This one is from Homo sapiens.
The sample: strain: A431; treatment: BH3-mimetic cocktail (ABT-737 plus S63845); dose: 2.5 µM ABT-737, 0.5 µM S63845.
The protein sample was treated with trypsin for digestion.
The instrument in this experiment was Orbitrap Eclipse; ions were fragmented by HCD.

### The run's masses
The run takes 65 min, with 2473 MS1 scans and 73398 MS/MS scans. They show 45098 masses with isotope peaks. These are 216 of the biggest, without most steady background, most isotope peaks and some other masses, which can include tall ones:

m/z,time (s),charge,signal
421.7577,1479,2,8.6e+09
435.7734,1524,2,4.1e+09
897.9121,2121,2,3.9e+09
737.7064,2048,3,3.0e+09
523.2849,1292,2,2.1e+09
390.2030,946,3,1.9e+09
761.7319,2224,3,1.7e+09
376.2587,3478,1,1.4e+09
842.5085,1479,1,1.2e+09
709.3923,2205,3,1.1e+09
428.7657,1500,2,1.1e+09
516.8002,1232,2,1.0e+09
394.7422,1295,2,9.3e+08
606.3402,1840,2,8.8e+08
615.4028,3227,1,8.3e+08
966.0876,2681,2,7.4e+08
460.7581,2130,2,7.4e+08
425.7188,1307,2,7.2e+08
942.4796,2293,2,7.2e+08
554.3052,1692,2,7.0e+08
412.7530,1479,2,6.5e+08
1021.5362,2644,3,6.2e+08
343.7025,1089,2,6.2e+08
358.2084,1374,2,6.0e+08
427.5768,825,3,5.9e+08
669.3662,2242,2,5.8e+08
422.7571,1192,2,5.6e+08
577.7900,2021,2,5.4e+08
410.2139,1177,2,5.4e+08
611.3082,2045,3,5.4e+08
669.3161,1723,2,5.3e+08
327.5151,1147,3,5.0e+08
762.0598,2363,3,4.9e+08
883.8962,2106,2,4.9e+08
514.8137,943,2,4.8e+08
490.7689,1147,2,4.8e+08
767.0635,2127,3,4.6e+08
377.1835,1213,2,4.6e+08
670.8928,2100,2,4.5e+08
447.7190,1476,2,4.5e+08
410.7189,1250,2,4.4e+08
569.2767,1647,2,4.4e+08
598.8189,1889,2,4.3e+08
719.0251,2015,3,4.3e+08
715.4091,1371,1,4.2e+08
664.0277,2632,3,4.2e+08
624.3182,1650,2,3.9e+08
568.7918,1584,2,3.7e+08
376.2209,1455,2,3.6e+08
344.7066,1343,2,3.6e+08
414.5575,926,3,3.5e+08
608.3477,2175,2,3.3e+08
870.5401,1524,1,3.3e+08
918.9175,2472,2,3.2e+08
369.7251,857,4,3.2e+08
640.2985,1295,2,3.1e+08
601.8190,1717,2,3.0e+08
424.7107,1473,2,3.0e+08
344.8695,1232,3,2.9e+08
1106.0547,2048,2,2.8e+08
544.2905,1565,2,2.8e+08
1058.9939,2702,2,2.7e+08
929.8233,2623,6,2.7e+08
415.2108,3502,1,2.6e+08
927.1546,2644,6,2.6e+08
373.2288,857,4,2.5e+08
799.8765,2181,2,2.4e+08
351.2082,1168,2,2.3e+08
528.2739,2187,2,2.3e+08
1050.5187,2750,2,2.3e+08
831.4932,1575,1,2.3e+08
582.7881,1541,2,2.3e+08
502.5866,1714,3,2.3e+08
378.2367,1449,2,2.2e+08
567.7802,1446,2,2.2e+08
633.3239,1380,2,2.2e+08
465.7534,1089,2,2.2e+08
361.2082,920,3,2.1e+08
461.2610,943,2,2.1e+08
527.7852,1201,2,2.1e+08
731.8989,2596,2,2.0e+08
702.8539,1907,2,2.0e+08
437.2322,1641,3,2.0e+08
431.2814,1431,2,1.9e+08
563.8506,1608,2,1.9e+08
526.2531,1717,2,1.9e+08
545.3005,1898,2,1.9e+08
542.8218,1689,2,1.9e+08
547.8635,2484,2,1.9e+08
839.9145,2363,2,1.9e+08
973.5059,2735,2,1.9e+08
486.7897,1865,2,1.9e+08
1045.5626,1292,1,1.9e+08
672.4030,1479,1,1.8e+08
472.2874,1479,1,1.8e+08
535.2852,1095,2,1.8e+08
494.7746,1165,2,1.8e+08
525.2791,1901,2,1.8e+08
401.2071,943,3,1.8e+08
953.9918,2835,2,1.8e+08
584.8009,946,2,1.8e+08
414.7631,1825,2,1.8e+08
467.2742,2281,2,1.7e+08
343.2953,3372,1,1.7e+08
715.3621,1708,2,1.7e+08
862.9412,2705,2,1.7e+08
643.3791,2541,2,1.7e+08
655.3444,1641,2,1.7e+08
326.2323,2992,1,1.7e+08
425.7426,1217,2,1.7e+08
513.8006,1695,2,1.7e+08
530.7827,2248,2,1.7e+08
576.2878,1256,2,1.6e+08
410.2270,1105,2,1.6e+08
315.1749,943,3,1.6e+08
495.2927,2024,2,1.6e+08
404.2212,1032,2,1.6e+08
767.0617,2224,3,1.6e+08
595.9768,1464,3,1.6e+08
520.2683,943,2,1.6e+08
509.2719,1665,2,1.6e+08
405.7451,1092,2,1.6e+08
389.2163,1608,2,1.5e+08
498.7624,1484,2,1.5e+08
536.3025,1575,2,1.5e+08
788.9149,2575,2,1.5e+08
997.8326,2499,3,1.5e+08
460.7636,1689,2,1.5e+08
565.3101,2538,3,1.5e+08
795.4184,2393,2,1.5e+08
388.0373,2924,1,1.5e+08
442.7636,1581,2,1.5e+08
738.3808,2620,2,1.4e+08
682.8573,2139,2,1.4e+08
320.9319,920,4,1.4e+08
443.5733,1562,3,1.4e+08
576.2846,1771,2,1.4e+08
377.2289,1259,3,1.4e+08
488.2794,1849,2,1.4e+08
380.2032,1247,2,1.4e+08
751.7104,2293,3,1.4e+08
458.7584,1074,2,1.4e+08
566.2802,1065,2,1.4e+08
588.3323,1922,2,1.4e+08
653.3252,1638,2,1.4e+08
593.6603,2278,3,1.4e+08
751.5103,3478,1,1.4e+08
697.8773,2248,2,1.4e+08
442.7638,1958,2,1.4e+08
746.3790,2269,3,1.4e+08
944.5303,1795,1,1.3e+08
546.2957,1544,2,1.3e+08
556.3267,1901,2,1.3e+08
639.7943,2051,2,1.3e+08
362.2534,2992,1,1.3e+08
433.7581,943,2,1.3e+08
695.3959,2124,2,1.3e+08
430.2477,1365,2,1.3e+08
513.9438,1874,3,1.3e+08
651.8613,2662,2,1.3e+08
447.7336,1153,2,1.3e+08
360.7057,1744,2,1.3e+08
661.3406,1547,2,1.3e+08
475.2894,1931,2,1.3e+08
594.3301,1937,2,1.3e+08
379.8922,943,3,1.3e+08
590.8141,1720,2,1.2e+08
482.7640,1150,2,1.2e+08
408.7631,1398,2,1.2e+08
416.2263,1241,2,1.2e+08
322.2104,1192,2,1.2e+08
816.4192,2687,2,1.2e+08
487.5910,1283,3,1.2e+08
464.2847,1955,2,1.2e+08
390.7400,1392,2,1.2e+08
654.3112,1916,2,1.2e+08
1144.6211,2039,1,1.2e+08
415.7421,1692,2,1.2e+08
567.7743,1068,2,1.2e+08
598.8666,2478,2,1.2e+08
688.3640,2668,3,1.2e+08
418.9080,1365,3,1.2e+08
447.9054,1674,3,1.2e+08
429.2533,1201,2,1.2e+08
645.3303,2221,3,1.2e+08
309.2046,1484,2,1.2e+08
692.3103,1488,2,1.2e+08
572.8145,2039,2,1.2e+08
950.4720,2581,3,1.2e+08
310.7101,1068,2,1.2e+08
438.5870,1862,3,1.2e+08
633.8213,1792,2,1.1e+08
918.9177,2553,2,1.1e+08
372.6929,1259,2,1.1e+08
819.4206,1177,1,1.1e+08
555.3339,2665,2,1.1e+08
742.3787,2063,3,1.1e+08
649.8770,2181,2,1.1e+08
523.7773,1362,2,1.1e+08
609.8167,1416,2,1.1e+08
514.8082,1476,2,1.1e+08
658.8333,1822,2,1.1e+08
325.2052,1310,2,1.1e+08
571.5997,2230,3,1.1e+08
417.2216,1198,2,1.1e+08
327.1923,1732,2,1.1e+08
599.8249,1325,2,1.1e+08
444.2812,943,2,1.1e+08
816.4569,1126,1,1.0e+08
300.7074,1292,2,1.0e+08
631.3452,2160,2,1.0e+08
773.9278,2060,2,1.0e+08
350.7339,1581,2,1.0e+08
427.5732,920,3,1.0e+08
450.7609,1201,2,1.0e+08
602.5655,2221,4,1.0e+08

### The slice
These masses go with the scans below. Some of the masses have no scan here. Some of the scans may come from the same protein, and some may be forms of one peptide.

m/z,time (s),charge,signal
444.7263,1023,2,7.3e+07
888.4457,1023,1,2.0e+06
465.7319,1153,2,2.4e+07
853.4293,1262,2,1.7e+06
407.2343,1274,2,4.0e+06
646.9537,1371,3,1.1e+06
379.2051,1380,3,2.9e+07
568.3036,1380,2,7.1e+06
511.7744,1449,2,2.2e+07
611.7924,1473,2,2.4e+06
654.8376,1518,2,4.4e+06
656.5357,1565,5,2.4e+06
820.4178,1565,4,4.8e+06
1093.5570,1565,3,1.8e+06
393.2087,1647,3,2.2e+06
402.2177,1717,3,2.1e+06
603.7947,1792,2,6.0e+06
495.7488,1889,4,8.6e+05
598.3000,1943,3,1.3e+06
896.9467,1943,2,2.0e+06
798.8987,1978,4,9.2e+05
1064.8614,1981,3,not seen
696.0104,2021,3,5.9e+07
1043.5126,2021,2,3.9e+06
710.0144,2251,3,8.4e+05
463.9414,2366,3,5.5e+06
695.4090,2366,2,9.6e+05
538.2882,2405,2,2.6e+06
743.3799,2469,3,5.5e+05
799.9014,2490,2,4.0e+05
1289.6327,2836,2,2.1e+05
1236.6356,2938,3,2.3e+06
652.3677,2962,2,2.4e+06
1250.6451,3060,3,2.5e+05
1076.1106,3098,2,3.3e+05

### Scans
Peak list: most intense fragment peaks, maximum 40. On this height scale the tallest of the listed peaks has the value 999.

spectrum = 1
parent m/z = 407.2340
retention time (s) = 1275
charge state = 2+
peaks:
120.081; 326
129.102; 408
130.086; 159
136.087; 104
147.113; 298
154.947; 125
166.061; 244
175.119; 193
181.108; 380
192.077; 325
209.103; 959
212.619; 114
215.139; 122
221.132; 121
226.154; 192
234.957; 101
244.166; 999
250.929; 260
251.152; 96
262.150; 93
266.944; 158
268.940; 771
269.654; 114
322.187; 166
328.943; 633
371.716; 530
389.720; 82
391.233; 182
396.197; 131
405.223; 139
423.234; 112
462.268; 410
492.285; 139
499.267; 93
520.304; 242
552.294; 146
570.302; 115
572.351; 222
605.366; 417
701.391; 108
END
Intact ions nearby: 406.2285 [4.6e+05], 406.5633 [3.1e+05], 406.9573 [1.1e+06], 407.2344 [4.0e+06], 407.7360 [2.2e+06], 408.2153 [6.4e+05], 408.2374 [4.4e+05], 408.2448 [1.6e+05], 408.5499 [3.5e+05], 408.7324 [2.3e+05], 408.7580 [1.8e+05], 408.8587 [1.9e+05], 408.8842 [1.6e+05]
Candidate peptides:
#1 AHLTFPK, probability 0.99
Protein: Ubiquitin-conjugating enzyme E2 G1 (UBE2G1, P62253)
Peak labels: 120.081 is immonium F; 129.102 is y1-H2O+; 130.086 is y1-NH3+; 147.113 is y1+; 181.108 is a2+; 209.103 is b2+; 215.139 is internal LT; 226.154 is y2-H2O+; 244.166 is y2+; 251.152 is internal HL; 322.187 is b3+; 371.716 is y6++; 391.233 is y3+; 405.223 is b4-H2O+; 423.234 is b4+; 492.285 is y4+; 499.267 is internal HLTF; 552.294 is b5-H2O+; 570.302 is b5+; 605.366 is y5+

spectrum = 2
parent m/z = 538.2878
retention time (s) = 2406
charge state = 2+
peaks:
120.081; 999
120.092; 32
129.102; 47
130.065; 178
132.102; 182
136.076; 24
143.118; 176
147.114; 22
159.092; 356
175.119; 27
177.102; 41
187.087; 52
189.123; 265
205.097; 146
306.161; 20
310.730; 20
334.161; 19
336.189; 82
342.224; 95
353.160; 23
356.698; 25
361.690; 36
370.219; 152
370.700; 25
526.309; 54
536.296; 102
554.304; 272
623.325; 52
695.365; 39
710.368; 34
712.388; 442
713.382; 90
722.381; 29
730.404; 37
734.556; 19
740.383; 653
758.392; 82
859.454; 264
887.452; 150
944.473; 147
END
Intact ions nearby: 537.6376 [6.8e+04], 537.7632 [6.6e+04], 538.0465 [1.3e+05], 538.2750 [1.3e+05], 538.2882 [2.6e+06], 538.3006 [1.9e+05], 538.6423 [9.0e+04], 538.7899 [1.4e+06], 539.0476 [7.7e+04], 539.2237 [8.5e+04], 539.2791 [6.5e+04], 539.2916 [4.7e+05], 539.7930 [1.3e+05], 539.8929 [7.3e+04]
Candidate peptides:
#1 RGGVPSWFGL, probability 0.99
Protein: Large ribosomal subunit protein uL23m (MRPL23, Q16540)
Peak labels: 120.081 is immonium F; 132.102 is y1+; 159.092 is immonium W; 177.102 is internal FG-CO; 189.123 is y2+; 205.097 is internal FG; 336.189 is y3+; 342.224 is a4+; 361.690 is b7-H2O++; 370.219 is b4+; 526.309 is a6+; 536.296 is b6-H2O+; 554.304 is b6+; 712.388 is a7+; 740.383 is b7+; 859.454 is a8+; 887.452 is b8+; 944.473 is b9+

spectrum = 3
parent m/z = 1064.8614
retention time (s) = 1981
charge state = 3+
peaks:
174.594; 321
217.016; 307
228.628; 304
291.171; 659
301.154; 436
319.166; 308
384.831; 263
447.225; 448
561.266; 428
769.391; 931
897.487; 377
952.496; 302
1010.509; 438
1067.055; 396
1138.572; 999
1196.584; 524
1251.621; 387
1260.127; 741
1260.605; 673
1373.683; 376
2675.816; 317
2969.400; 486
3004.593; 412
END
Candidate peptides:
#1 (ac)-IYQNIQDGSLDLNAAESGVQHKPSAPQGGR, probability 0.35
Protein: Ras-related protein Rab-14 (RAB14, P61106), if the peptide is right
Peak labels: 291.171 is a2+; 301.154 is b2-H2O+; 319.166 is b2+; 447.225 is b3+; 561.266 is b4+; 769.391 is y8+; 897.487 is y9+; 952.496 is y19++; 1138.572 is y23++; 1251.621 is y25-NH3++; 1260.127 is y25++; 1373.683 is y27++

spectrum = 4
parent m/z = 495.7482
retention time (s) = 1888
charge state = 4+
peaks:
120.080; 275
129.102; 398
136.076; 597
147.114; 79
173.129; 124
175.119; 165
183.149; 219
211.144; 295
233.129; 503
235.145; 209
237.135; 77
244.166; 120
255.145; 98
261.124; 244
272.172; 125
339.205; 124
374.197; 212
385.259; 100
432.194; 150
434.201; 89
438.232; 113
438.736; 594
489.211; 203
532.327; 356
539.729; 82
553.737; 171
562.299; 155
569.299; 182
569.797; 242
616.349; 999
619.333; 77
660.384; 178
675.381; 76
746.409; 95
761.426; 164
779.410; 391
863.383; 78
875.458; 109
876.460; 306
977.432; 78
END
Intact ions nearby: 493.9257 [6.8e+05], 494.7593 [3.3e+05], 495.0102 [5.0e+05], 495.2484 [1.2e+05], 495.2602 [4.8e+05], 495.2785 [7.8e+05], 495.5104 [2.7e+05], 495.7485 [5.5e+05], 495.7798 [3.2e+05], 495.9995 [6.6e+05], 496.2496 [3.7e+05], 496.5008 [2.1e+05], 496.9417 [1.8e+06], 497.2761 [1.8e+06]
Candidate peptides:
#1 VHHPDYNNELTQFLPR, probability 0.99
Protein: PDZ domain-containing protein 11 (PDZD11, Q5EBL8)
Peak labels: 120.080 is immonium F; 136.076 is immonium Y; 175.119 is y1+; 237.135 is b2+; 255.145 is y2-NH3+; 272.172 is y2+; 374.197 is b3+; 385.259 is y3+; 432.194 is b7++; 489.211 is b8++; 532.327 is y4+; 553.737 is b9++; 660.384 is y5+; 761.426 is y6+; 863.383 is b7+; 977.432 is b8+

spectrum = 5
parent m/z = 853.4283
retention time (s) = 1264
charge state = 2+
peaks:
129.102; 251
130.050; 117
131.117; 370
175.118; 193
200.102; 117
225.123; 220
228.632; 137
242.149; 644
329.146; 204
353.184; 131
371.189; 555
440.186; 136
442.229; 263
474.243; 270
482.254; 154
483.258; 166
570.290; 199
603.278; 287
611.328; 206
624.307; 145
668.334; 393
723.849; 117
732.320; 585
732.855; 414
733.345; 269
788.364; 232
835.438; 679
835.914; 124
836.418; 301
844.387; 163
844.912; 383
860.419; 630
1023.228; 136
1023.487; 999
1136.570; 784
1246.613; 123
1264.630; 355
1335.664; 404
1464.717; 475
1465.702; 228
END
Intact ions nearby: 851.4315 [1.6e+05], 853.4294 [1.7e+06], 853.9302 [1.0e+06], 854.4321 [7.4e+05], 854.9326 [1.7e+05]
Candidate peptides:
#1 LQEAQLYKEEGNQR, probability 0.99
Protein: Tetratricopeptide repeat protein 9C (TTC9C, Q8N5M4)
Peak labels: 175.118 is y1+; 200.102 is internal AQ; 225.123 is b2-NH3+; 242.149 is b2+; 329.146 is internal QEA; 353.184 is b3-H2O+; 371.189 is b3+; 442.229 is b4+; 474.243 is y4+; 570.290 is b5+; 603.278 is y5+; 624.307 is y10-NH3++; 668.334 is y11++; 723.849 is y12-H2O++; 732.320 is y6+; 732.855 is y12++; 788.364 is y13-NH3++; 844.912 is prec-NH3++; 860.419 is y7+; 1023.487 is y8+; 1136.570 is y9+; 1246.613 is y10-H2O+; 1264.630 is y10+; 1335.664 is y11+; 1464.717 is y12+

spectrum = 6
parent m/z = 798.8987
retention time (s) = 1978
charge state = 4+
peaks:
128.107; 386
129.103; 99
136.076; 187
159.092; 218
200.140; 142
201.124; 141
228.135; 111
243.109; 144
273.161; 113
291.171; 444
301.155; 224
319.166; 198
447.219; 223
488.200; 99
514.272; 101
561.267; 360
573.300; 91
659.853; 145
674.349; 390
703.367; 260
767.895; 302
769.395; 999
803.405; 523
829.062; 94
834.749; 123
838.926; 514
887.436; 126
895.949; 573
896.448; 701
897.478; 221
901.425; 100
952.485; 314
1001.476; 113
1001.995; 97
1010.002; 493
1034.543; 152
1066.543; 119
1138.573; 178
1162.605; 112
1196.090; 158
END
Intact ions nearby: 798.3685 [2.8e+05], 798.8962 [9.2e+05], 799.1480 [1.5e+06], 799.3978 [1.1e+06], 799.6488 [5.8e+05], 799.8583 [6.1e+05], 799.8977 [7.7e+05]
Candidate peptides:
#1 (ac)-IYQNIQDGSLDLNAAESGVQHKPSAPQGGR, probability 0.85
Protein: Ras-related protein Rab-14 (RAB14, P61106)
Peak labels: 128.107 is a1+; 136.076 is immonium Y; 200.140 is internal NI-CO; 201.124 is internal SL; 228.135 is internal NI; 243.109 is internal QN; 291.171 is a2+; 301.155 is b2-H2O+; 319.166 is b2+; 447.219 is b3+; 514.272 is y5+; 561.267 is b4+; 573.300 is y11-NH3++; 659.853 is y13++; 674.349 is b5+; 703.367 is y14++; 767.895 is y15++; 769.395 is y8+; 803.405 is y16++; 838.926 is y17++; 887.436 is y18-NH3++; 895.949 is y18++; 896.448 is y18++ 13C; 897.478 is y9+; 952.485 is y19++; 1001.476 is y20-NH3++; 1010.002 is y20++; 1034.543 is y10+; 1066.543 is y21++; 1138.573 is y23++; 1162.605 is y11+; 1196.090 is y24++

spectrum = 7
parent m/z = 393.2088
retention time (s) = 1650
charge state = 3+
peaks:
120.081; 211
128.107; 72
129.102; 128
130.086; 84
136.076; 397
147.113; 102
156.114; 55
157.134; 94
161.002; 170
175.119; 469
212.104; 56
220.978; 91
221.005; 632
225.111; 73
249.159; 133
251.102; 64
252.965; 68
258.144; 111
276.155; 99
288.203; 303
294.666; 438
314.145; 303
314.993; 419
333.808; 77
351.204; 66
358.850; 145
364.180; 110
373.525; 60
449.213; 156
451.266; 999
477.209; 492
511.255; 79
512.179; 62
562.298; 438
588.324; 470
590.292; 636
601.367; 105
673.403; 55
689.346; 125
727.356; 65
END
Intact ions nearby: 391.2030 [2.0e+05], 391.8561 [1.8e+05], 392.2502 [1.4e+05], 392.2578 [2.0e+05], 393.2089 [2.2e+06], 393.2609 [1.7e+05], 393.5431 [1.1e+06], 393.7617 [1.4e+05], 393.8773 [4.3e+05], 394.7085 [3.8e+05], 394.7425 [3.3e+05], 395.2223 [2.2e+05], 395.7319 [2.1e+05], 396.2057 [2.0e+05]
Candidate peptides:
#1 (ac)-RDYLHYIR, probability 0.75
Protein: Small ribosomal subunit protein uS17 (RPS11, P62280), if the peptide is right
Peak labels: 136.076 is immonium Y; 175.119 is y1+; 288.203 is y2+; 294.666 is y4++; 314.145 is b2+; 351.204 is y5++; 364.180 is b5++; 449.213 is a3+; 451.266 is y3+; 477.209 is b3+; 562.298 is a4+; 588.324 is y4+; 590.292 is b4+; 727.356 is b5+

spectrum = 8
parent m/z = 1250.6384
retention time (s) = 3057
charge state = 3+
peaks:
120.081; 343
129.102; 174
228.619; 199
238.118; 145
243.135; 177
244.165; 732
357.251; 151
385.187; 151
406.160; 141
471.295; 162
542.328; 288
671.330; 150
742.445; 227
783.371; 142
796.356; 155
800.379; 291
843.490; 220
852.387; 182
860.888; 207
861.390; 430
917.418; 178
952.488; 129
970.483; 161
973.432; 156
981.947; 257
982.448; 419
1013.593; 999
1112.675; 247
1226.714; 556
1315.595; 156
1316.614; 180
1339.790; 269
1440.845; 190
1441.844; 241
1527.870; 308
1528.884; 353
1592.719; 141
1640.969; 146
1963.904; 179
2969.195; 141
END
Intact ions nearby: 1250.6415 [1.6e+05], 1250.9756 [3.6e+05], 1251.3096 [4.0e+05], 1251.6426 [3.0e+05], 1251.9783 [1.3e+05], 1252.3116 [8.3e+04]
Candidate peptides:
#1 (ac)-SNEGKLEGLTDEFEELEFLSTINVGLTSIANLPK, probability 0.35
Protein: Acidic leucine-rich nuclear phosphoprotein 32 family member A (ANP32A, P39687), if the peptide is right
Peak labels: 120.081 is immonium F; 129.102 is y1-H2O+; 243.135 is internal LE; 244.165 is y2+; 357.251 is y3+; 406.160 is internal EFE; 471.295 is y4+; 542.328 is y5+; 671.330 is b6+; 742.445 is y7+; 796.356 is b14++; 800.379 is b7+; 843.490 is y8+; 860.888 is b15++; 917.418 is b16++; 952.488 is b9-H2O+; 970.483 is b9+; 973.432 is b17-NH3++; 981.947 is b17++; 982.448 is b17++ 13C; 1013.593 is y10+; 1112.675 is y11+; 1226.714 is y12+; 1315.595 is b12+; 1339.790 is y13+; 1440.845 is y14+; 1441.844 is y14+ 13C; 1527.870 is y15+; 1528.884 is y15+ 13C; 1640.969 is y16+

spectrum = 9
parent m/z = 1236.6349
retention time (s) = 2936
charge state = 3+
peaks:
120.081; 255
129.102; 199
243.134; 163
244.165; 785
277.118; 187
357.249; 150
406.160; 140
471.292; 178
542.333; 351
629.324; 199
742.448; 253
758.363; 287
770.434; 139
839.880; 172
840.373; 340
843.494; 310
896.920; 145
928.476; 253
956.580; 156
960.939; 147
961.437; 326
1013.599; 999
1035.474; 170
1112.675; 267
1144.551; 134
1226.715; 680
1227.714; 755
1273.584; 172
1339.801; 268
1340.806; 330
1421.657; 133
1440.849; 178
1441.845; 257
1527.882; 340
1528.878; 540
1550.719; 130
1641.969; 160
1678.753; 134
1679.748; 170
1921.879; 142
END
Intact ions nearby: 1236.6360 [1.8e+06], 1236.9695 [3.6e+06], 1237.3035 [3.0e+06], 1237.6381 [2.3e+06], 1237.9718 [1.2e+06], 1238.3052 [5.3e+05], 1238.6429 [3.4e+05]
Candidate peptides:
#1 SNEGKLEGLTDEFEELEFLSTINVGLTSIANLPK, probability 0.99
Protein: Acidic leucine-rich nuclear phosphoprotein 32 family member A (ANP32A, P39687)
Peak labels: 120.081 is immonium F; 129.102 is y1-H2O+; 243.134 is internal LE; 244.165 is y2+; 277.118 is internal EF; 357.249 is y3+; 406.160 is internal EFE; 471.292 is y4+; 542.333 is y5+; 629.324 is b6+; 742.448 is y7+; 758.363 is b7+; 839.880 is b15++; 843.494 is y8+; 928.476 is b9+; 956.580 is y9+; 960.939 is b17++; 961.437 is b17++ 13C; 1013.599 is y10+; 1112.675 is y11+; 1144.551 is b11+; 1226.715 is y12+; 1227.714 is y12+ 13C; 1273.584 is b12+; 1339.801 is y13+; 1340.806 is y13+ 13C; 1440.849 is y14+; 1441.845 is y14+ 13C; 1527.882 is y15+; 1528.878 is y15+ 13C; 1678.753 is b15+; 1679.748 is b15+ 13C

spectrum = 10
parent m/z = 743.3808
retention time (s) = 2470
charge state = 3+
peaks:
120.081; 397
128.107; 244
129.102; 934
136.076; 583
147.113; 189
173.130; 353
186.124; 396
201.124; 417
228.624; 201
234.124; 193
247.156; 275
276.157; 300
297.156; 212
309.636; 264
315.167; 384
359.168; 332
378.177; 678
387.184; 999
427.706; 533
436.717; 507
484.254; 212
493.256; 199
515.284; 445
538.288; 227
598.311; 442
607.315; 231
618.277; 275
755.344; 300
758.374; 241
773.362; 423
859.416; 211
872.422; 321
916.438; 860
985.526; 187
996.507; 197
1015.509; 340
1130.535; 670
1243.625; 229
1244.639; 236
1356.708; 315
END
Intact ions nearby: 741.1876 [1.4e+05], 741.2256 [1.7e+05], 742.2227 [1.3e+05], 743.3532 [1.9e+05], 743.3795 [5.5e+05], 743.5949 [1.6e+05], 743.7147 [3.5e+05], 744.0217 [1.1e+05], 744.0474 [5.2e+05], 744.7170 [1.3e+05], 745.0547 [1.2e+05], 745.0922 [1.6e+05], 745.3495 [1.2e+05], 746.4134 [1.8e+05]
Candidate peptides:
#1 (ac)-LHDVEHVLIDVGTGYYVEK, probability 0.30
Protein: Prefoldin subunit 5 (PFDN5, Q99471), if the peptide is right
Peak labels: 128.107 is a1+; 129.102 is y1-H2O+; 136.076 is immonium Y; 147.113 is y1+; 276.157 is y2+; 315.167 is internal VGTG; 378.177 is b6-H2O++; 387.184 is b6++; 427.706 is b7-H2O++; 436.717 is b7++; 484.254 is b8-H2O++; 493.256 is b8++; 538.288 is y4+; 598.311 is b10-H2O++; 607.315 is b10++; 755.344 is b6-H2O+; 758.374 is y6+; 773.362 is b6+; 859.416 is y7+; 872.422 is b7+; 916.438 is y8+; 985.526 is b8+; 1015.509 is y9+; 1130.535 is y10+; 1243.625 is y11+; 1244.639 is y11+ 13C; 1356.708 is y12+

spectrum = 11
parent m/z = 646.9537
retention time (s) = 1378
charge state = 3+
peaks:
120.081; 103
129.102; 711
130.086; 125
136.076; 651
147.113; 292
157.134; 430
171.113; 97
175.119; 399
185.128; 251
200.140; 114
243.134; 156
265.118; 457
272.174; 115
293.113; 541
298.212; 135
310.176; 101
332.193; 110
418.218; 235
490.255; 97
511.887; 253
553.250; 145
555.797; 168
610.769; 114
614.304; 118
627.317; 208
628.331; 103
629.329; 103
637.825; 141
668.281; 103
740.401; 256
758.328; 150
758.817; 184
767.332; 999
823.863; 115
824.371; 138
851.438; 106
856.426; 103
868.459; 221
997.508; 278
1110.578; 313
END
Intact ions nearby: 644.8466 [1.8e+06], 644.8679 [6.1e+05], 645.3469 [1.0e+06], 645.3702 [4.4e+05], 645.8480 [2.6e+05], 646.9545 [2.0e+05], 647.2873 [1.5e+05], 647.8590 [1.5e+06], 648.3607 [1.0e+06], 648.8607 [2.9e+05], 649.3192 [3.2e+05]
Candidate peptides:
#1 YELPTDDDTYEEHRR, probability 0.90
Protein: E3 ubiquitin-protein ligase RNF181 (RNF181, Q9P0P0)
Peak labels: 136.076 is immonium Y; 175.119 is y1+; 243.134 is internal EL; 265.118 is a2+; 293.113 is b2+; 511.887 is y12+++; 553.250 is y8++; 610.769 is y9++; 668.281 is y10++; 758.328 is y12-H2O++; 758.817 is y12-NH3++; 767.332 is y12++
Probable co-eluting peptide: AILEQISAHGQK (2+), giving 147.113 is y1+; 185.128 is b2+; 298.212 is b3+; 332.193 is y3+; 627.317 is y6+; 740.401 is y7+; 868.459 is y8+; 997.508 is y9+

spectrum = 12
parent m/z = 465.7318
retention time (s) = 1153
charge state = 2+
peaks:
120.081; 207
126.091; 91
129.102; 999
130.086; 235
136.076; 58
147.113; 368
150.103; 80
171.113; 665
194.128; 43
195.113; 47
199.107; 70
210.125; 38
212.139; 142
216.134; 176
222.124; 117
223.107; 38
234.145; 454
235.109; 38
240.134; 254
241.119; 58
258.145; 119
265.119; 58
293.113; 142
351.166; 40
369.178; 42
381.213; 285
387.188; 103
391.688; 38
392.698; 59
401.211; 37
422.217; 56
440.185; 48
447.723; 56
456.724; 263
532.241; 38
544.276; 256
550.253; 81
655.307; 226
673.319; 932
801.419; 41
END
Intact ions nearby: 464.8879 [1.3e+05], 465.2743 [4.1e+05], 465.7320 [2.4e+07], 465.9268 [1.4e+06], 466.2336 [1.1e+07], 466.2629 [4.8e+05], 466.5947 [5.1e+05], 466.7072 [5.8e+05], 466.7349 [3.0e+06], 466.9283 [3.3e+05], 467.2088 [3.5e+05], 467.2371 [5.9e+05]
Candidate peptides:
#1 (ac)-SKEYFSK, probability 0.90
Protein: Peroxiredoxin-1 (PRDX1, Q06830) (or a close relative)
Peak labels: 120.081 is immonium F; 129.102 is y1-H2O+; 130.086 is y1-NH3+; 136.076 is immonium Y; 147.113 is y1+; 216.134 is y2-H2O+; 234.145 is y2+; 235.109 is internal FS; 240.134 is b2-H2O+; 241.119 is b2-NH3+; 258.145 is b2+; 265.119 is internal EY-CO; 293.113 is internal EY; 369.178 is b3-H2O+; 381.213 is y3+; 387.188 is b3+; 392.698 is y6-NH3++; 401.211 is y6++; 456.724 is prec-H2O++; 532.241 is b4-H2O+; 544.276 is y4+; 550.253 is b4+; 655.307 is y5-H2O+; 673.319 is y5+; 801.419 is y6+

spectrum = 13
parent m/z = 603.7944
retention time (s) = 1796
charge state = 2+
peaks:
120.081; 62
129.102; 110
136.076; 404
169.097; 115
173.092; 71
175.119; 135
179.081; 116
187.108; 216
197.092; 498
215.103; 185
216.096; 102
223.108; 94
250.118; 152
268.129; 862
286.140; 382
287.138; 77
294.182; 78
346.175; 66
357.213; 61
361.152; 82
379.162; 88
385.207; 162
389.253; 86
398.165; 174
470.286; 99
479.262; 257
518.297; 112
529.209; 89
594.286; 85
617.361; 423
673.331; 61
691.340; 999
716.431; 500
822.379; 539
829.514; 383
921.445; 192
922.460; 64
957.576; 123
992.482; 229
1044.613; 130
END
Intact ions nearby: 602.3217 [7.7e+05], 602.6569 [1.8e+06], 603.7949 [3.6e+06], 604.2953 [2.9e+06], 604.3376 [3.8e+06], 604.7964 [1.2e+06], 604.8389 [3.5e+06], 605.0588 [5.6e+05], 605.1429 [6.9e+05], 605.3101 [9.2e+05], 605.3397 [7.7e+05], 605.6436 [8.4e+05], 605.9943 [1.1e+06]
Candidate peptides:
#1 (ac)-ATAVMPDGQFK, probability 0.85
Protein: Peroxiredoxin-1 (PRDX1, Q06830)
Peak labels: 120.081 is immonium F; 129.102 is y1-H2O+; 173.092 is internal TA; 187.108 is a2+; 197.092 is b2-H2O+; 215.103 is b2+; 268.129 is b3-H2O+; 286.140 is b3+; 294.182 is y2+; 346.175 is y6++; 357.213 is a4+; 385.207 is b4+; 398.165 is internal PDGQ; 479.262 is y4+; 594.286 is y5+; 673.331 is y6-H2O+; 691.340 is y6+; 822.379 is y7+; 921.445 is y8+; 992.482 is y9+

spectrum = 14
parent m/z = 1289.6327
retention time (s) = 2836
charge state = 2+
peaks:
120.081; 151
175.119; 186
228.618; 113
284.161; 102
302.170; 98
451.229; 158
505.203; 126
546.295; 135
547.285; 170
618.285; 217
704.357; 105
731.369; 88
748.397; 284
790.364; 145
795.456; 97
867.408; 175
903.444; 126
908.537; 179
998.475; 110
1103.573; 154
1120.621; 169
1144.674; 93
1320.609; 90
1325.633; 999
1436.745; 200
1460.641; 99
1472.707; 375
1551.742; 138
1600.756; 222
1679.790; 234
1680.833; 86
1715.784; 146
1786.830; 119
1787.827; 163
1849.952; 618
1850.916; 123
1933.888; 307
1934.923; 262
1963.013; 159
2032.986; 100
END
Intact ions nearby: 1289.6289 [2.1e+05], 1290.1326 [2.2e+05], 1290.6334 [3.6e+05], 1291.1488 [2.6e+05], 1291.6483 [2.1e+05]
Candidate peptides:
#1 TSLLMVFADGAFPESYTPTVFER, probability 0.99
Protein: Rho-related GTP-binding protein RhoD (RHOD, O00212)
Peak labels: 120.081 is immonium F; 175.119 is y1+; 284.161 is b3-H2O+; 302.170 is b3+; 451.229 is y3+; 546.295 is b5+; 731.369 is y6-NH3+; 748.397 is y6+; 1325.633 is y11+; 1472.707 is y12+; 1600.756 is y14+; 1715.784 is y15+; 1786.830 is y16+; 1787.827 is y16+ 13C; 1933.888 is y17+; 2032.986 is y18+

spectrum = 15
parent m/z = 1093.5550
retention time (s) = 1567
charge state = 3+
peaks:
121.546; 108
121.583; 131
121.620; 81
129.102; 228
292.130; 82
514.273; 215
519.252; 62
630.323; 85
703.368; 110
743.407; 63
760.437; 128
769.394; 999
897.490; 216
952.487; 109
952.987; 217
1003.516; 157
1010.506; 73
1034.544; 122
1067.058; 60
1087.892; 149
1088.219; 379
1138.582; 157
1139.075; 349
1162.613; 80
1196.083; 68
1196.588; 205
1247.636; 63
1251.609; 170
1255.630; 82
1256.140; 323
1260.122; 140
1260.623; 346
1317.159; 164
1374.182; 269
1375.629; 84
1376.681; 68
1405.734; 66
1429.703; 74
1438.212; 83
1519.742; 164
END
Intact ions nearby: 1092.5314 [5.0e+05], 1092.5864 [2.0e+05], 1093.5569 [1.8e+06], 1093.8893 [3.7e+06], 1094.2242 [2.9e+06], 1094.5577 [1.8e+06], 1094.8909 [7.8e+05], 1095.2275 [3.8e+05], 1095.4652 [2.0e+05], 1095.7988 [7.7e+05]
Against scan 6, this peptide measures about 86.08 Da heavier. Shared peaks include that scan's y8+, y9+, y10+, y11+, y14++, y19++, y23++ and y24++. Shifted by that mass: scan 6's b5+ to 760.437 (b6+ here).
Candidate peptides:
#1 KIYQNIQDGSLDLNAAESGVQHKPSAPQGGR, probability 0.90
Protein: Ras-related protein Rab-14 (RAB14, P61106)
Peak labels: 292.130 is internal YQ; 514.273 is y5+; 519.252 is internal IYQN; 630.323 is b5-NH3+; 703.368 is y14++; 743.407 is b6-NH3+; 760.437 is b6+; 769.394 is y8+; 897.490 is y9+; 952.487 is y19++; 952.987 is y19++ 13C; 1003.516 is b8+; 1034.544 is y10+; 1087.892 is prec-NH3+++; 1088.219 is prec-NH3+++ 13C; 1138.582 is y23++; 1139.075 is y23++ 13C; 1162.613 is y11+; 1196.083 is y24++; 1251.609 is y25-NH3++; 1255.630 is b23++; 1260.122 is y25++; 1260.623 is y25++ 13C; 1374.182 is b26-H2O++; 1405.734 is y14+

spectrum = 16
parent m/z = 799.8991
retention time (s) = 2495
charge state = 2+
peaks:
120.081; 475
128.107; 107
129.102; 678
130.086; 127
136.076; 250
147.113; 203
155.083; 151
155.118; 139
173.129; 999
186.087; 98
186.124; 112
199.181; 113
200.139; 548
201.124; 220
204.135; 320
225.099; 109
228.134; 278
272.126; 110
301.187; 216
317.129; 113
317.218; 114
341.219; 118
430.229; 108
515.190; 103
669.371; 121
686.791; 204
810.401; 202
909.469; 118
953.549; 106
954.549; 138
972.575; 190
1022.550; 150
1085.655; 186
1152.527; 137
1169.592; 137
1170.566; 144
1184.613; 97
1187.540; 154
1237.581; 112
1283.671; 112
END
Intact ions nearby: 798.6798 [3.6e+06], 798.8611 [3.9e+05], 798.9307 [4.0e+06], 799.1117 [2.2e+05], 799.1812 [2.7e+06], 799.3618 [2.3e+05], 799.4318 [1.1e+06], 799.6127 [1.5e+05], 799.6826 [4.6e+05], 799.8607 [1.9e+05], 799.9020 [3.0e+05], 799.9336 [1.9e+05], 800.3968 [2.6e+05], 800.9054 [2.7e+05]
Candidate peptides:
#1 GAMGIM(ox)LVYDITNGK, probability 0.99
Protein: Ras-related protein Rab-10 (RAB10, P61026)
Peak labels: 129.102 is y1-H2O+; 130.086 is y1-NH3+; 136.076 is immonium Y; 147.113 is y1+; 186.124 is y2-H2O+; 204.135 is y2+; 317.129 is b4+; 810.401 is y7+; 909.469 is y8+; 1022.550 is y9+; 1169.592 is y10+

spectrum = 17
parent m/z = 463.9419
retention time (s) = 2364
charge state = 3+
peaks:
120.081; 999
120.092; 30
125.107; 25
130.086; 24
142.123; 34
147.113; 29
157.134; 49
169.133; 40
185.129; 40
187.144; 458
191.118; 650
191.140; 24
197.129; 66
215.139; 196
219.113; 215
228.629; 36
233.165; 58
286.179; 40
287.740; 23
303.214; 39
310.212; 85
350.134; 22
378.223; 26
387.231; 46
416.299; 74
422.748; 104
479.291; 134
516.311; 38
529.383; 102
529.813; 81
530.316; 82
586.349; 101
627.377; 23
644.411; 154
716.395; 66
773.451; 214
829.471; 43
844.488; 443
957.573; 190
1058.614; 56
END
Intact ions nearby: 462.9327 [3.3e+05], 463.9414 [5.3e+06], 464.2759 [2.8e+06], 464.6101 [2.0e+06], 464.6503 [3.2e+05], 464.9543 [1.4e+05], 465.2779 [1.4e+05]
Candidate peptides:
#1 AFLTLAEDILRK, probability 0.99
Protein: Ras-related protein Rab-10 (RAB10, P61026)
Peak labels: 120.081 is immonium F; 130.086 is y1-NH3+; 147.113 is y1+; 157.134 is internal LA-CO; 185.129 is internal LA; 187.144 is internal LT-CO; 191.118 is a2+; 197.129 is internal LT-H2O; 215.139 is internal LT; 219.113 is b2+; 303.214 is y2+; 378.223 is y6-H2O++; 387.231 is y6++; 416.299 is y3+; 422.748 is y7++; 479.291 is y8++; 529.383 is y4+; 529.813 is y9++; 530.316 is y9++ 13C; 627.377 is y5-NH3+; 644.411 is y5+; 773.451 is y6+; 844.488 is y7+; 957.573 is y8+; 1058.614 is y9+

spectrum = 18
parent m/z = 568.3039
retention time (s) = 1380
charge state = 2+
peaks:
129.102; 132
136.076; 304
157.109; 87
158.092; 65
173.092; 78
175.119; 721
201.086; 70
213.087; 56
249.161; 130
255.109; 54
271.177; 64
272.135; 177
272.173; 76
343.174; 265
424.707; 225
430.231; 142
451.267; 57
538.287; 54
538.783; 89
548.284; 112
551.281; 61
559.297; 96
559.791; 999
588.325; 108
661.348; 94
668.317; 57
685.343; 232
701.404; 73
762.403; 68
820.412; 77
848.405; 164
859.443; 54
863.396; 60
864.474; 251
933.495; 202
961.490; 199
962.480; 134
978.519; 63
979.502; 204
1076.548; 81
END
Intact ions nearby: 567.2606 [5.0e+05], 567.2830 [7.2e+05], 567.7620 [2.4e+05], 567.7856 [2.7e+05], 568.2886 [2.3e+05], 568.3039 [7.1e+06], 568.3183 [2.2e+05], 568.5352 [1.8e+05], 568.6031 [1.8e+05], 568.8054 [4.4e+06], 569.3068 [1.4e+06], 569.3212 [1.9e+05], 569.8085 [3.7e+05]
Candidate peptides:
#1 RDYLHYIR, probability 0.99
Protein: Small ribosomal subunit protein uS17 (RPS11, P62280)
Peak labels: 136.076 is immonium Y; 157.109 is y1-H2O+; 158.092 is y1-NH3+; 175.119 is y1+; 255.109 is b2-NH3+; 271.177 is y2-NH3+; 272.135 is b2+; 343.174 is b5++; 424.707 is b6++; 451.267 is y3+; 548.284 is b4+; 559.297 is prec-H2O++; 559.791 is prec-NH3++; 588.325 is y4+; 668.317 is b5-NH3+; 685.343 is b5+; 701.404 is y5+; 820.412 is a6+; 848.405 is b6+; 864.474 is y6+; 933.495 is a7+; 961.490 is b7+; 962.480 is y7-NH3+; 979.502 is y7+

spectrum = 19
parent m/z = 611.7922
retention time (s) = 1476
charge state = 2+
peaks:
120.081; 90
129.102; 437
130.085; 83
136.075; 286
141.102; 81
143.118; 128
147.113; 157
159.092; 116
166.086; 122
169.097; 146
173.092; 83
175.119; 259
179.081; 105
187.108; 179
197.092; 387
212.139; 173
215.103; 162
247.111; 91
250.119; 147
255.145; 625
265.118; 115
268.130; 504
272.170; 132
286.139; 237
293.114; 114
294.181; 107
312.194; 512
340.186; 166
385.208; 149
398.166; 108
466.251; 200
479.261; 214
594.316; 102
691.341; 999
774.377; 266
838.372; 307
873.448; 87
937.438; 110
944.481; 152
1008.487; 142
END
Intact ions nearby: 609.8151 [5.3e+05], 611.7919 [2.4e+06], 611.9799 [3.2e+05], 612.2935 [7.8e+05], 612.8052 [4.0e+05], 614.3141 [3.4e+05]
Relative to scan 13, the neutral mass is about 16.00 Da heavier. The peaks in common include that scan's b2+, b3+, b4+, y2+, y4+ and y6+. Shifted by that mass: that scan's y7+ to 838.372, y8+ to 937.438, y9+ to 1008.487.
Candidate peptides:
#1 (ac)-ATAVM(ox)PDGQFK, probability 0.85
Protein: Peroxiredoxin-1 (PRDX1, Q06830)
Peak labels: 120.081 is immonium F; 129.102 is y1-H2O+; 130.085 is y1-NH3+; 147.113 is y1+; 173.092 is internal TA; 187.108 is a2+; 197.092 is b2-H2O+; 215.103 is b2+; 247.111 is internal VM(ox); 268.130 is b3-H2O+; 286.139 is b3+; 294.181 is y2+; 385.208 is b4+; 398.166 is internal PDGQ; 479.261 is y4+; 691.341 is y6+; 774.377 is y7-CH4SO+; 838.372 is y7+; 873.448 is y8-CH4SO+; 937.438 is y8+; 944.481 is y9-CH4SO+; 1008.487 is y9+

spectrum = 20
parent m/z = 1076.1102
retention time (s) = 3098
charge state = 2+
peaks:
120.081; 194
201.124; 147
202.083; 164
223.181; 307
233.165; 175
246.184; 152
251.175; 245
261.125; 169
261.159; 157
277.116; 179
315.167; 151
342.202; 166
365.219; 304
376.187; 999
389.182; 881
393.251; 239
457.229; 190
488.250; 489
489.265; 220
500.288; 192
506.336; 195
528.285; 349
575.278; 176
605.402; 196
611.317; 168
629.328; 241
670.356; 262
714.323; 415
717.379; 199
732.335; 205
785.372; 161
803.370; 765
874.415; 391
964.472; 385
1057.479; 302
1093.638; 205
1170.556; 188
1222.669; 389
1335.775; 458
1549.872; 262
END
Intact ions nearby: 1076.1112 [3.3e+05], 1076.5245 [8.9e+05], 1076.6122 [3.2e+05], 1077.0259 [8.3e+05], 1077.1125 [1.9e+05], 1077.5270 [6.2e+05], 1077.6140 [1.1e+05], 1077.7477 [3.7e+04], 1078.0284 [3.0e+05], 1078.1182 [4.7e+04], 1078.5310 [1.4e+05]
Candidate peptides:
#1 LFDLLDVLEFNQVVIFVK, probability 0.99
Protein: Spliceosome RNA helicase DDX39B (DDX39B, Q13838)
Peak labels: 120.081 is immonium F; 233.165 is a2+; 246.184 is y2+; 261.159 is b2+; 342.202 is internal DLL; 376.187 is b3+; 393.251 is y3+; 457.229 is internal DLLD; 489.265 is b4+; 506.336 is y4+; 605.402 is y5+; 717.379 is b6+; 1093.638 is y9+; 1222.669 is y10+; 1335.775 is y11+; 1549.872 is y13+

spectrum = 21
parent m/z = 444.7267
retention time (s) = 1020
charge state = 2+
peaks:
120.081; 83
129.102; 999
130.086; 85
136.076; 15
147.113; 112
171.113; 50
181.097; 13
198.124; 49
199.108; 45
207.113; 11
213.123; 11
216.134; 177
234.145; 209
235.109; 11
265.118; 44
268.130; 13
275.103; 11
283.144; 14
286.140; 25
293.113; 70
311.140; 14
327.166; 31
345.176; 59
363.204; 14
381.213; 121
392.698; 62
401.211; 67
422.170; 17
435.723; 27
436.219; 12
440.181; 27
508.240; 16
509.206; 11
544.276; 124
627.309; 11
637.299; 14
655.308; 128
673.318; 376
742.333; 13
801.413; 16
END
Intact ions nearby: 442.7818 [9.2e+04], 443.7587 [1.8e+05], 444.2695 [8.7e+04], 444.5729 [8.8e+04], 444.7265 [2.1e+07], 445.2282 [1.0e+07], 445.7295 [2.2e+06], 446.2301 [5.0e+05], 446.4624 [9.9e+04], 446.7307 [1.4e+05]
Compared with scan 12, this peptide measures about 42.01 Da lighter. The peaks in common include that scan's y1+, y2+, y3+, y4+, y5+, y6+ and y6++. Shifted by that mass: that scan's b2+ to 216.134, b3+ to 345.176, b4+ to 508.240.
Candidate peptides:
#1 SKEYFSK, probability 0.99
Protein: Peroxiredoxin-1 (PRDX1, Q06830) (or a close relative)
Peak labels: 120.081 is immonium F; 129.102 is y1-H2O+; 130.086 is y1-NH3+; 136.076 is immonium Y; 147.113 is y1+; 198.124 is b2-H2O+; 199.108 is b2-NH3+; 207.113 is internal FS-CO; 216.134 is b2+; 234.145 is y2+; 235.109 is internal FS; 265.118 is internal EY-CO; 275.103 is internal EY-H2O; 283.144 is internal YF-CO; 293.113 is internal EY; 311.140 is internal YF; 327.166 is b3-H2O+; 345.176 is b3+; 363.204 is y3-H2O+; 381.213 is y3+; 392.698 is y6-NH3++; 401.211 is y6++; 422.170 is internal EYF-H2O; 435.723 is prec-H2O++; 440.181 is internal EYF; 508.240 is b4+; 544.276 is y4+; 627.309 is a5+; 637.299 is b5-H2O+; 655.308 is b5+; 673.318 is y5+; 742.333 is b6+; 801.413 is y6+

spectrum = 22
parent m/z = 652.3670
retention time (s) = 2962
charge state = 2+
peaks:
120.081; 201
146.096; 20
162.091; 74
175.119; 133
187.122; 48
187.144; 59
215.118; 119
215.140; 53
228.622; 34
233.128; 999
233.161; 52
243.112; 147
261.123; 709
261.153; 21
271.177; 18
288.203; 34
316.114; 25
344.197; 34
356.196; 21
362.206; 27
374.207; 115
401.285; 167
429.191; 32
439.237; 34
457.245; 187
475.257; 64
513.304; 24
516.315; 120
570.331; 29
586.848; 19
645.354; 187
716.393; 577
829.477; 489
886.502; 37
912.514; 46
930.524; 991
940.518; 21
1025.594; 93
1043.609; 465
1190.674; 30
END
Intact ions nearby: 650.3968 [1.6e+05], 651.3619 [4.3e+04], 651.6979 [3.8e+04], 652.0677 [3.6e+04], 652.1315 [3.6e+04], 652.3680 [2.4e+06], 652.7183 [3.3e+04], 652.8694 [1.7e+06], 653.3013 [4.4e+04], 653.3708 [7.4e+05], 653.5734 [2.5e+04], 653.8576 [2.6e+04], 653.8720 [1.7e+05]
Candidate peptides:
#1 (ac)-AFLTLAEDILR, probability 0.75
Protein: Ras-related protein Rab-10 (RAB10, P61026), if the peptide is right
Peak labels: 120.081 is immonium F; 175.119 is y1+; 187.144 is internal LT-CO; 215.140 is internal LT; 233.128 is a2+; 243.112 is b2-H2O+; 261.123 is b2+; 271.177 is y2-NH3+; 288.203 is y2+; 316.114 is internal AED; 344.197 is internal FLT-H2O; 356.196 is b3-H2O+; 362.206 is internal FLT; 374.207 is b3+; 401.285 is y3+; 457.245 is b4-H2O+; 475.257 is b4+; 513.304 is y9-H2O++; 516.315 is y4+; 570.331 is b5-H2O+; 645.354 is y5+; 716.393 is y6+; 829.477 is y7+; 912.514 is y8-H2O+; 930.524 is y8+; 1025.594 is y9-H2O+; 1043.609 is y9+; 1190.674 is y10+

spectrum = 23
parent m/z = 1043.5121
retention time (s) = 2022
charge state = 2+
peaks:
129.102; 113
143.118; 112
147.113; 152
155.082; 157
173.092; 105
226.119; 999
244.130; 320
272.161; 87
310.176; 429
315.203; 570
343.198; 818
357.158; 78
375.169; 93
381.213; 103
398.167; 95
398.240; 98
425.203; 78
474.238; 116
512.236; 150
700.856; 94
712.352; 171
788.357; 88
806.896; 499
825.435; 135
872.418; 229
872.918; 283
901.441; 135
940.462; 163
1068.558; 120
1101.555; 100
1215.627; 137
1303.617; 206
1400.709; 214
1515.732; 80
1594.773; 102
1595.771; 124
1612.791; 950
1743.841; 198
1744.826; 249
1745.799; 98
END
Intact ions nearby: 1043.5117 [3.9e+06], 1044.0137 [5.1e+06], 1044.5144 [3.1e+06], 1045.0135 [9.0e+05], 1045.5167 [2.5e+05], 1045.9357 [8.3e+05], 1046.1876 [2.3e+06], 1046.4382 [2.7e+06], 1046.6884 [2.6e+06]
Candidate peptides:
#1 ATAVMPDGQFKDISLSDYK, probability 0.99
Protein: Peroxiredoxin-1 (PRDX1, Q06830)
Peak labels: 129.102 is y1-H2O+; 147.113 is y1+; 155.082 is b2-H2O+; 173.092 is b2+; 226.119 is b3-H2O+; 244.130 is b3+; 272.161 is internal TAV; 310.176 is y2+; 315.203 is a4+; 343.198 is b4+; 398.167 is internal PDGQ; 425.203 is y3+; 474.238 is b5+; 512.236 is y4+; 700.856 is y12++; 712.352 is y6+; 806.896 is y14++; 825.435 is y7+; 872.418 is y15++; 872.918 is y15++ 13C; 940.462 is y8+; 1068.558 is y9+; 1215.627 is y10+; 1400.709 is y12+; 1515.732 is y13+; 1594.773 is y14-H2O+; 1595.771 is y14-NH3+; 1612.791 is y14+; 1743.841 is y15+

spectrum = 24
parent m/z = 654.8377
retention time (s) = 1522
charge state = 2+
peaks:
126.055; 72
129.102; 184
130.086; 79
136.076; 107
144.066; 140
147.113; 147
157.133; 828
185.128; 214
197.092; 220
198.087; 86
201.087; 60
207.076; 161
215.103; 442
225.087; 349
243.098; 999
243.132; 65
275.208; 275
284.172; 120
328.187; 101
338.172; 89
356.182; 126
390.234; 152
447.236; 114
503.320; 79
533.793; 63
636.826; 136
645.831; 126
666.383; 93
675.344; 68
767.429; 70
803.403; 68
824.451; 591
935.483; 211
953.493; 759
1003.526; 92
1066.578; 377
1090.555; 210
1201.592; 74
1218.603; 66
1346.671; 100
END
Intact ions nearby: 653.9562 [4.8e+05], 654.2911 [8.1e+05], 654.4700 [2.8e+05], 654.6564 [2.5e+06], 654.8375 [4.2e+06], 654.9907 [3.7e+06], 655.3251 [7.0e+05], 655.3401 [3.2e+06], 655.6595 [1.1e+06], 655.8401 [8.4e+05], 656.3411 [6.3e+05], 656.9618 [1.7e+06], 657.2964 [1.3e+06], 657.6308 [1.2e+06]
Candidate peptides:
#1 (ac)-EAIEGTYIDKK, probability 0.75
Protein: Small ribosomal subunit protein uS17 (RPS11, P62280), if the peptide is right
Peak labels: 129.102 is y1-H2O+; 130.086 is y1-NH3+; 136.076 is immonium Y; 144.066 is a1+; 147.113 is y1+; 157.133 is internal AI-CO; 185.128 is internal AI; 215.103 is a2+; 225.087 is b2-H2O+; 243.098 is b2+; 243.132 is internal IE; 275.208 is y2+; 328.187 is a3+; 338.172 is b3-H2O+; 356.182 is b3+; 390.234 is y3+; 503.320 is y4+; 533.793 is y9++; 645.831 is prec-H2O++; 666.383 is y5+; 767.429 is y6+; 824.451 is y7+; 935.483 is y8-H2O+; 953.493 is y8+; 1066.578 is y9+

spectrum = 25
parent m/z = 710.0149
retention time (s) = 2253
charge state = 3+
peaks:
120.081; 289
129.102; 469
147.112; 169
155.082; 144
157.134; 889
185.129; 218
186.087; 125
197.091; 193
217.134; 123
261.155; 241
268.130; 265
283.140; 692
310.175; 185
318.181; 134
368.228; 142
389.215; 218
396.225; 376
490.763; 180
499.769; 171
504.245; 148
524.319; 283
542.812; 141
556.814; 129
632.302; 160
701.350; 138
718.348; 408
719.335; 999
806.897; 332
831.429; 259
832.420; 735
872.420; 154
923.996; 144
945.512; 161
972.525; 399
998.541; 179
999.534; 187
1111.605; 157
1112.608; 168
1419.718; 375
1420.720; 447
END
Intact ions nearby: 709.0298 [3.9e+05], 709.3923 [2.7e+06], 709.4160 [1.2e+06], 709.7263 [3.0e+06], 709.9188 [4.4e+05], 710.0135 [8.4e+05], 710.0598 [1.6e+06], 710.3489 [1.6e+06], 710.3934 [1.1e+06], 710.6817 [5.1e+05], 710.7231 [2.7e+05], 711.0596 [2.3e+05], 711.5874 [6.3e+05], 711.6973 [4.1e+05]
Candidate peptides:
#1 (ac)-ATAVMPDGQFKDISLSDYK, probability 0.35
Protein: Peroxiredoxin-1 (PRDX1, Q06830), if the peptide is right
Peak labels: 120.081 is immonium F; 129.102 is y1-H2O+; 147.112 is y1+; 197.091 is b2-H2O+; 268.130 is b3-H2O+; 310.175 is y2+; 806.897 is y14++; 872.420 is y15++

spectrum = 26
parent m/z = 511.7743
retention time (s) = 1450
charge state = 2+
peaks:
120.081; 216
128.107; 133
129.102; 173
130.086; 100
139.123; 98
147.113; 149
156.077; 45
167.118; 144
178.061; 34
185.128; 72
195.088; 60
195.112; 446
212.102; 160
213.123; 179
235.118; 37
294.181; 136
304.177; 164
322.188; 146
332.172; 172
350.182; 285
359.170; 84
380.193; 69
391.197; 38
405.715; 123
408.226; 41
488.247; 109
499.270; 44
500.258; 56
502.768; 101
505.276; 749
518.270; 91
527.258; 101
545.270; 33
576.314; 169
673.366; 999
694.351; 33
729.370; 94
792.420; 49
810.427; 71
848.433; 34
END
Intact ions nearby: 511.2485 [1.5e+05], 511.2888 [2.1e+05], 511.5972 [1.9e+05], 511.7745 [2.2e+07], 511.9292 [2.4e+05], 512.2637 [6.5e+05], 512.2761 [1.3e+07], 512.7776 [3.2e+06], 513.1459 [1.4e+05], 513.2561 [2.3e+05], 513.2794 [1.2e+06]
Candidate peptides:
#1 (ac)-IGHPAPNFK, probability 0.85
Protein: Peroxiredoxin-1 (PRDX1, Q06830)
Peak labels: 120.081 is immonium F; 128.107 is a1+; 129.102 is y1-H2O+; 130.086 is y1-NH3+; 147.113 is y1+; 185.128 is a2+; 195.088 is internal GH; 195.112 is b2-H2O+; 212.102 is internal PN; 213.123 is b2+; 235.118 is internal HP; 294.181 is y2+; 322.188 is a3+; 332.172 is b3-H2O+; 350.182 is b3+; 359.170 is internal PNF; 380.193 is internal PAPN; 391.197 is y3-NH3+; 405.715 is y7++; 408.226 is y3+; 488.247 is y4-NH3+; 500.258 is b5-H2O+; 502.768 is prec-H2O++; 505.276 is y4+; 518.270 is b5+; 527.258 is internal PAPNF; 576.314 is y5+; 673.366 is y6+; 729.370 is b7+; 810.427 is y7+

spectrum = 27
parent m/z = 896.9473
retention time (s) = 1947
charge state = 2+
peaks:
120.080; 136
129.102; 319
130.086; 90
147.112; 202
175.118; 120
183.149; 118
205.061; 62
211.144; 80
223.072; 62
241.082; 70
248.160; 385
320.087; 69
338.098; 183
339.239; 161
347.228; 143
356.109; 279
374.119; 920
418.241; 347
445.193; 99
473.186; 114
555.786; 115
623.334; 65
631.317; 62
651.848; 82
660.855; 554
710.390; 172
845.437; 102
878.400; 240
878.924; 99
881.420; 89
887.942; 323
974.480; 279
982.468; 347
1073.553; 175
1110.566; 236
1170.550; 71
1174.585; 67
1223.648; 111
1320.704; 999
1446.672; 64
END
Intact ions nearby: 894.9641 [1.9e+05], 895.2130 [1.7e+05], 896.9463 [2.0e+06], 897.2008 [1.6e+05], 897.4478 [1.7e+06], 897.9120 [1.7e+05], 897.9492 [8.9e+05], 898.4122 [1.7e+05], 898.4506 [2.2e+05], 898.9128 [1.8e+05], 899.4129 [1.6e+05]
Candidate peptides:
#1 (ac)-ESDVPLKTEEFEVTK, probability 0.85
Protein: Myeloid-derived growth factor (MYDGF, Q969H8)
Peak labels: 120.080 is immonium F; 129.102 is y1-H2O+; 130.086 is y1-NH3+; 147.112 is y1+; 183.149 is internal PL-CO; 211.144 is internal PL; 241.082 is b2-H2O+; 248.160 is y2+; 339.239 is internal PLK; 347.228 is y3+; 356.109 is b3-H2O+; 374.119 is b3+; 445.193 is a4+; 473.186 is b4+; 555.786 is y9++; 623.334 is y5+; 651.848 is y11-H2O++; 660.855 is y11++; 710.390 is y12++; 881.420 is y7+; 887.942 is prec-H2O++; 982.468 is y8+; 1110.566 is y9+; 1170.550 is b10+; 1223.648 is y10+; 1320.704 is y11+; 1446.672 is b12+

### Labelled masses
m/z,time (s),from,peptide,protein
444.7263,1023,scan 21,SKEYFSK,PRDX1 (or a close relative)
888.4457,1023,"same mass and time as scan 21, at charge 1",SKEYFSK,PRDX1 (or a close relative)
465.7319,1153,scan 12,(ac)-SKEYFSK,PRDX1 (or a close relative)
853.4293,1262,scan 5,LQEAQLYKEEGNQR,TTC9C
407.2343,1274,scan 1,AHLTFPK,UBE2G1
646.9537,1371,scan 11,YELPTDDDTYEEHRR,RNF181
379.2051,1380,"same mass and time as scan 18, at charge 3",RDYLHYIR,RPS11
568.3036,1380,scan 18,RDYLHYIR,RPS11
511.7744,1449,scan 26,(ac)-IGHPAPNFK,PRDX1
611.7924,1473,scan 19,(ac)-ATAVM(ox)PDGQFK,PRDX1
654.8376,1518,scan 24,(ac)-EAIEGTYIDKK (uncertain),"RPS11, if the peptide is right"
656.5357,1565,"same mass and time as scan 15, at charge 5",KIYQNIQDGSLDLNAAESGVQHKPSAPQGGR,RAB14
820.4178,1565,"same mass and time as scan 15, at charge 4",KIYQNIQDGSLDLNAAESGVQHKPSAPQGGR,RAB14
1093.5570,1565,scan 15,KIYQNIQDGSLDLNAAESGVQHKPSAPQGGR,RAB14
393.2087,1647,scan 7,(ac)-RDYLHYIR (uncertain),"RPS11, if the peptide is right"
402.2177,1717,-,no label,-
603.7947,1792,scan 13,(ac)-ATAVMPDGQFK,PRDX1
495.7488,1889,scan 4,VHHPDYNNELTQFLPR,PDZD11
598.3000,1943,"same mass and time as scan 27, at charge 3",(ac)-ESDVPLKTEEFEVTK,MYDGF
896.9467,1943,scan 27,(ac)-ESDVPLKTEEFEVTK,MYDGF
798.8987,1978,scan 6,(ac)-IYQNIQDGSLDLNAAESGVQHKPSAPQGGR,RAB14
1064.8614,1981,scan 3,(ac)-IYQNIQDGSLDLNAAESGVQHKPSAPQGGR (only a guess),"RAB14, if the peptide is right"
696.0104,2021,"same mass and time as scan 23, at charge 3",ATAVMPDGQFKDISLSDYK,PRDX1
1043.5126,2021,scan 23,ATAVMPDGQFKDISLSDYK,PRDX1
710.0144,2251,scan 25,(ac)-ATAVMPDGQFKDISLSDYK (only a guess),"PRDX1, if the peptide is right"
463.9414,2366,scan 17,AFLTLAEDILRK,RAB10
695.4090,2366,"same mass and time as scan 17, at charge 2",AFLTLAEDILRK,RAB10
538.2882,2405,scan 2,RGGVPSWFGL,MRPL23
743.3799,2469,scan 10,(ac)-LHDVEHVLIDVGTGYYVEK (only a guess),"PFDN5, if the peptide is right"
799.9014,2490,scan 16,GAMGIM(ox)LVYDITNGK,RAB10
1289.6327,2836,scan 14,TSLLMVFADGAFPESYTPTVFER,RHOD
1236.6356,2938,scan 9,SNEGKLEGLTDEFEELEFLSTINVGLTSIANLPK,ANP32A
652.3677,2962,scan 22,(ac)-AFLTLAEDILR (uncertain),"RAB10, if the peptide is right"
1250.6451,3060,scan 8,(ac)-SNEGKLEGLTDEFEELEFLSTINVGLTSIANLPK (only a guess),"ANP32A, if the peptide is right"
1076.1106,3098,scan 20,LFDLLDVLEFNQVVIFVK,DDX39B

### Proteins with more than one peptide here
- Scans 6 and 15: 2 peptides of Ras-related protein Rab-14 (RAB14, P61106). These scans cover residues 171-201 of its 215 residues. Scan 3 may belong here too.
- Scans 12, 13, 19, 21, 23 and 26: 4 peptides of Peroxiredoxin-1 (PRDX1, Q06830). These scans cover residues 8-35 and 191-197 of its 199 residues. 1 of the peptides could also come from a close relative. Scan 25 may belong here too.
- Scans 16 and 17: 2 peptides of Ras-related protein Rab-10 (RAB10, P61026). These scans cover residues 81-95 and 162-173 of its 200 residues. Scan 22 may belong here too.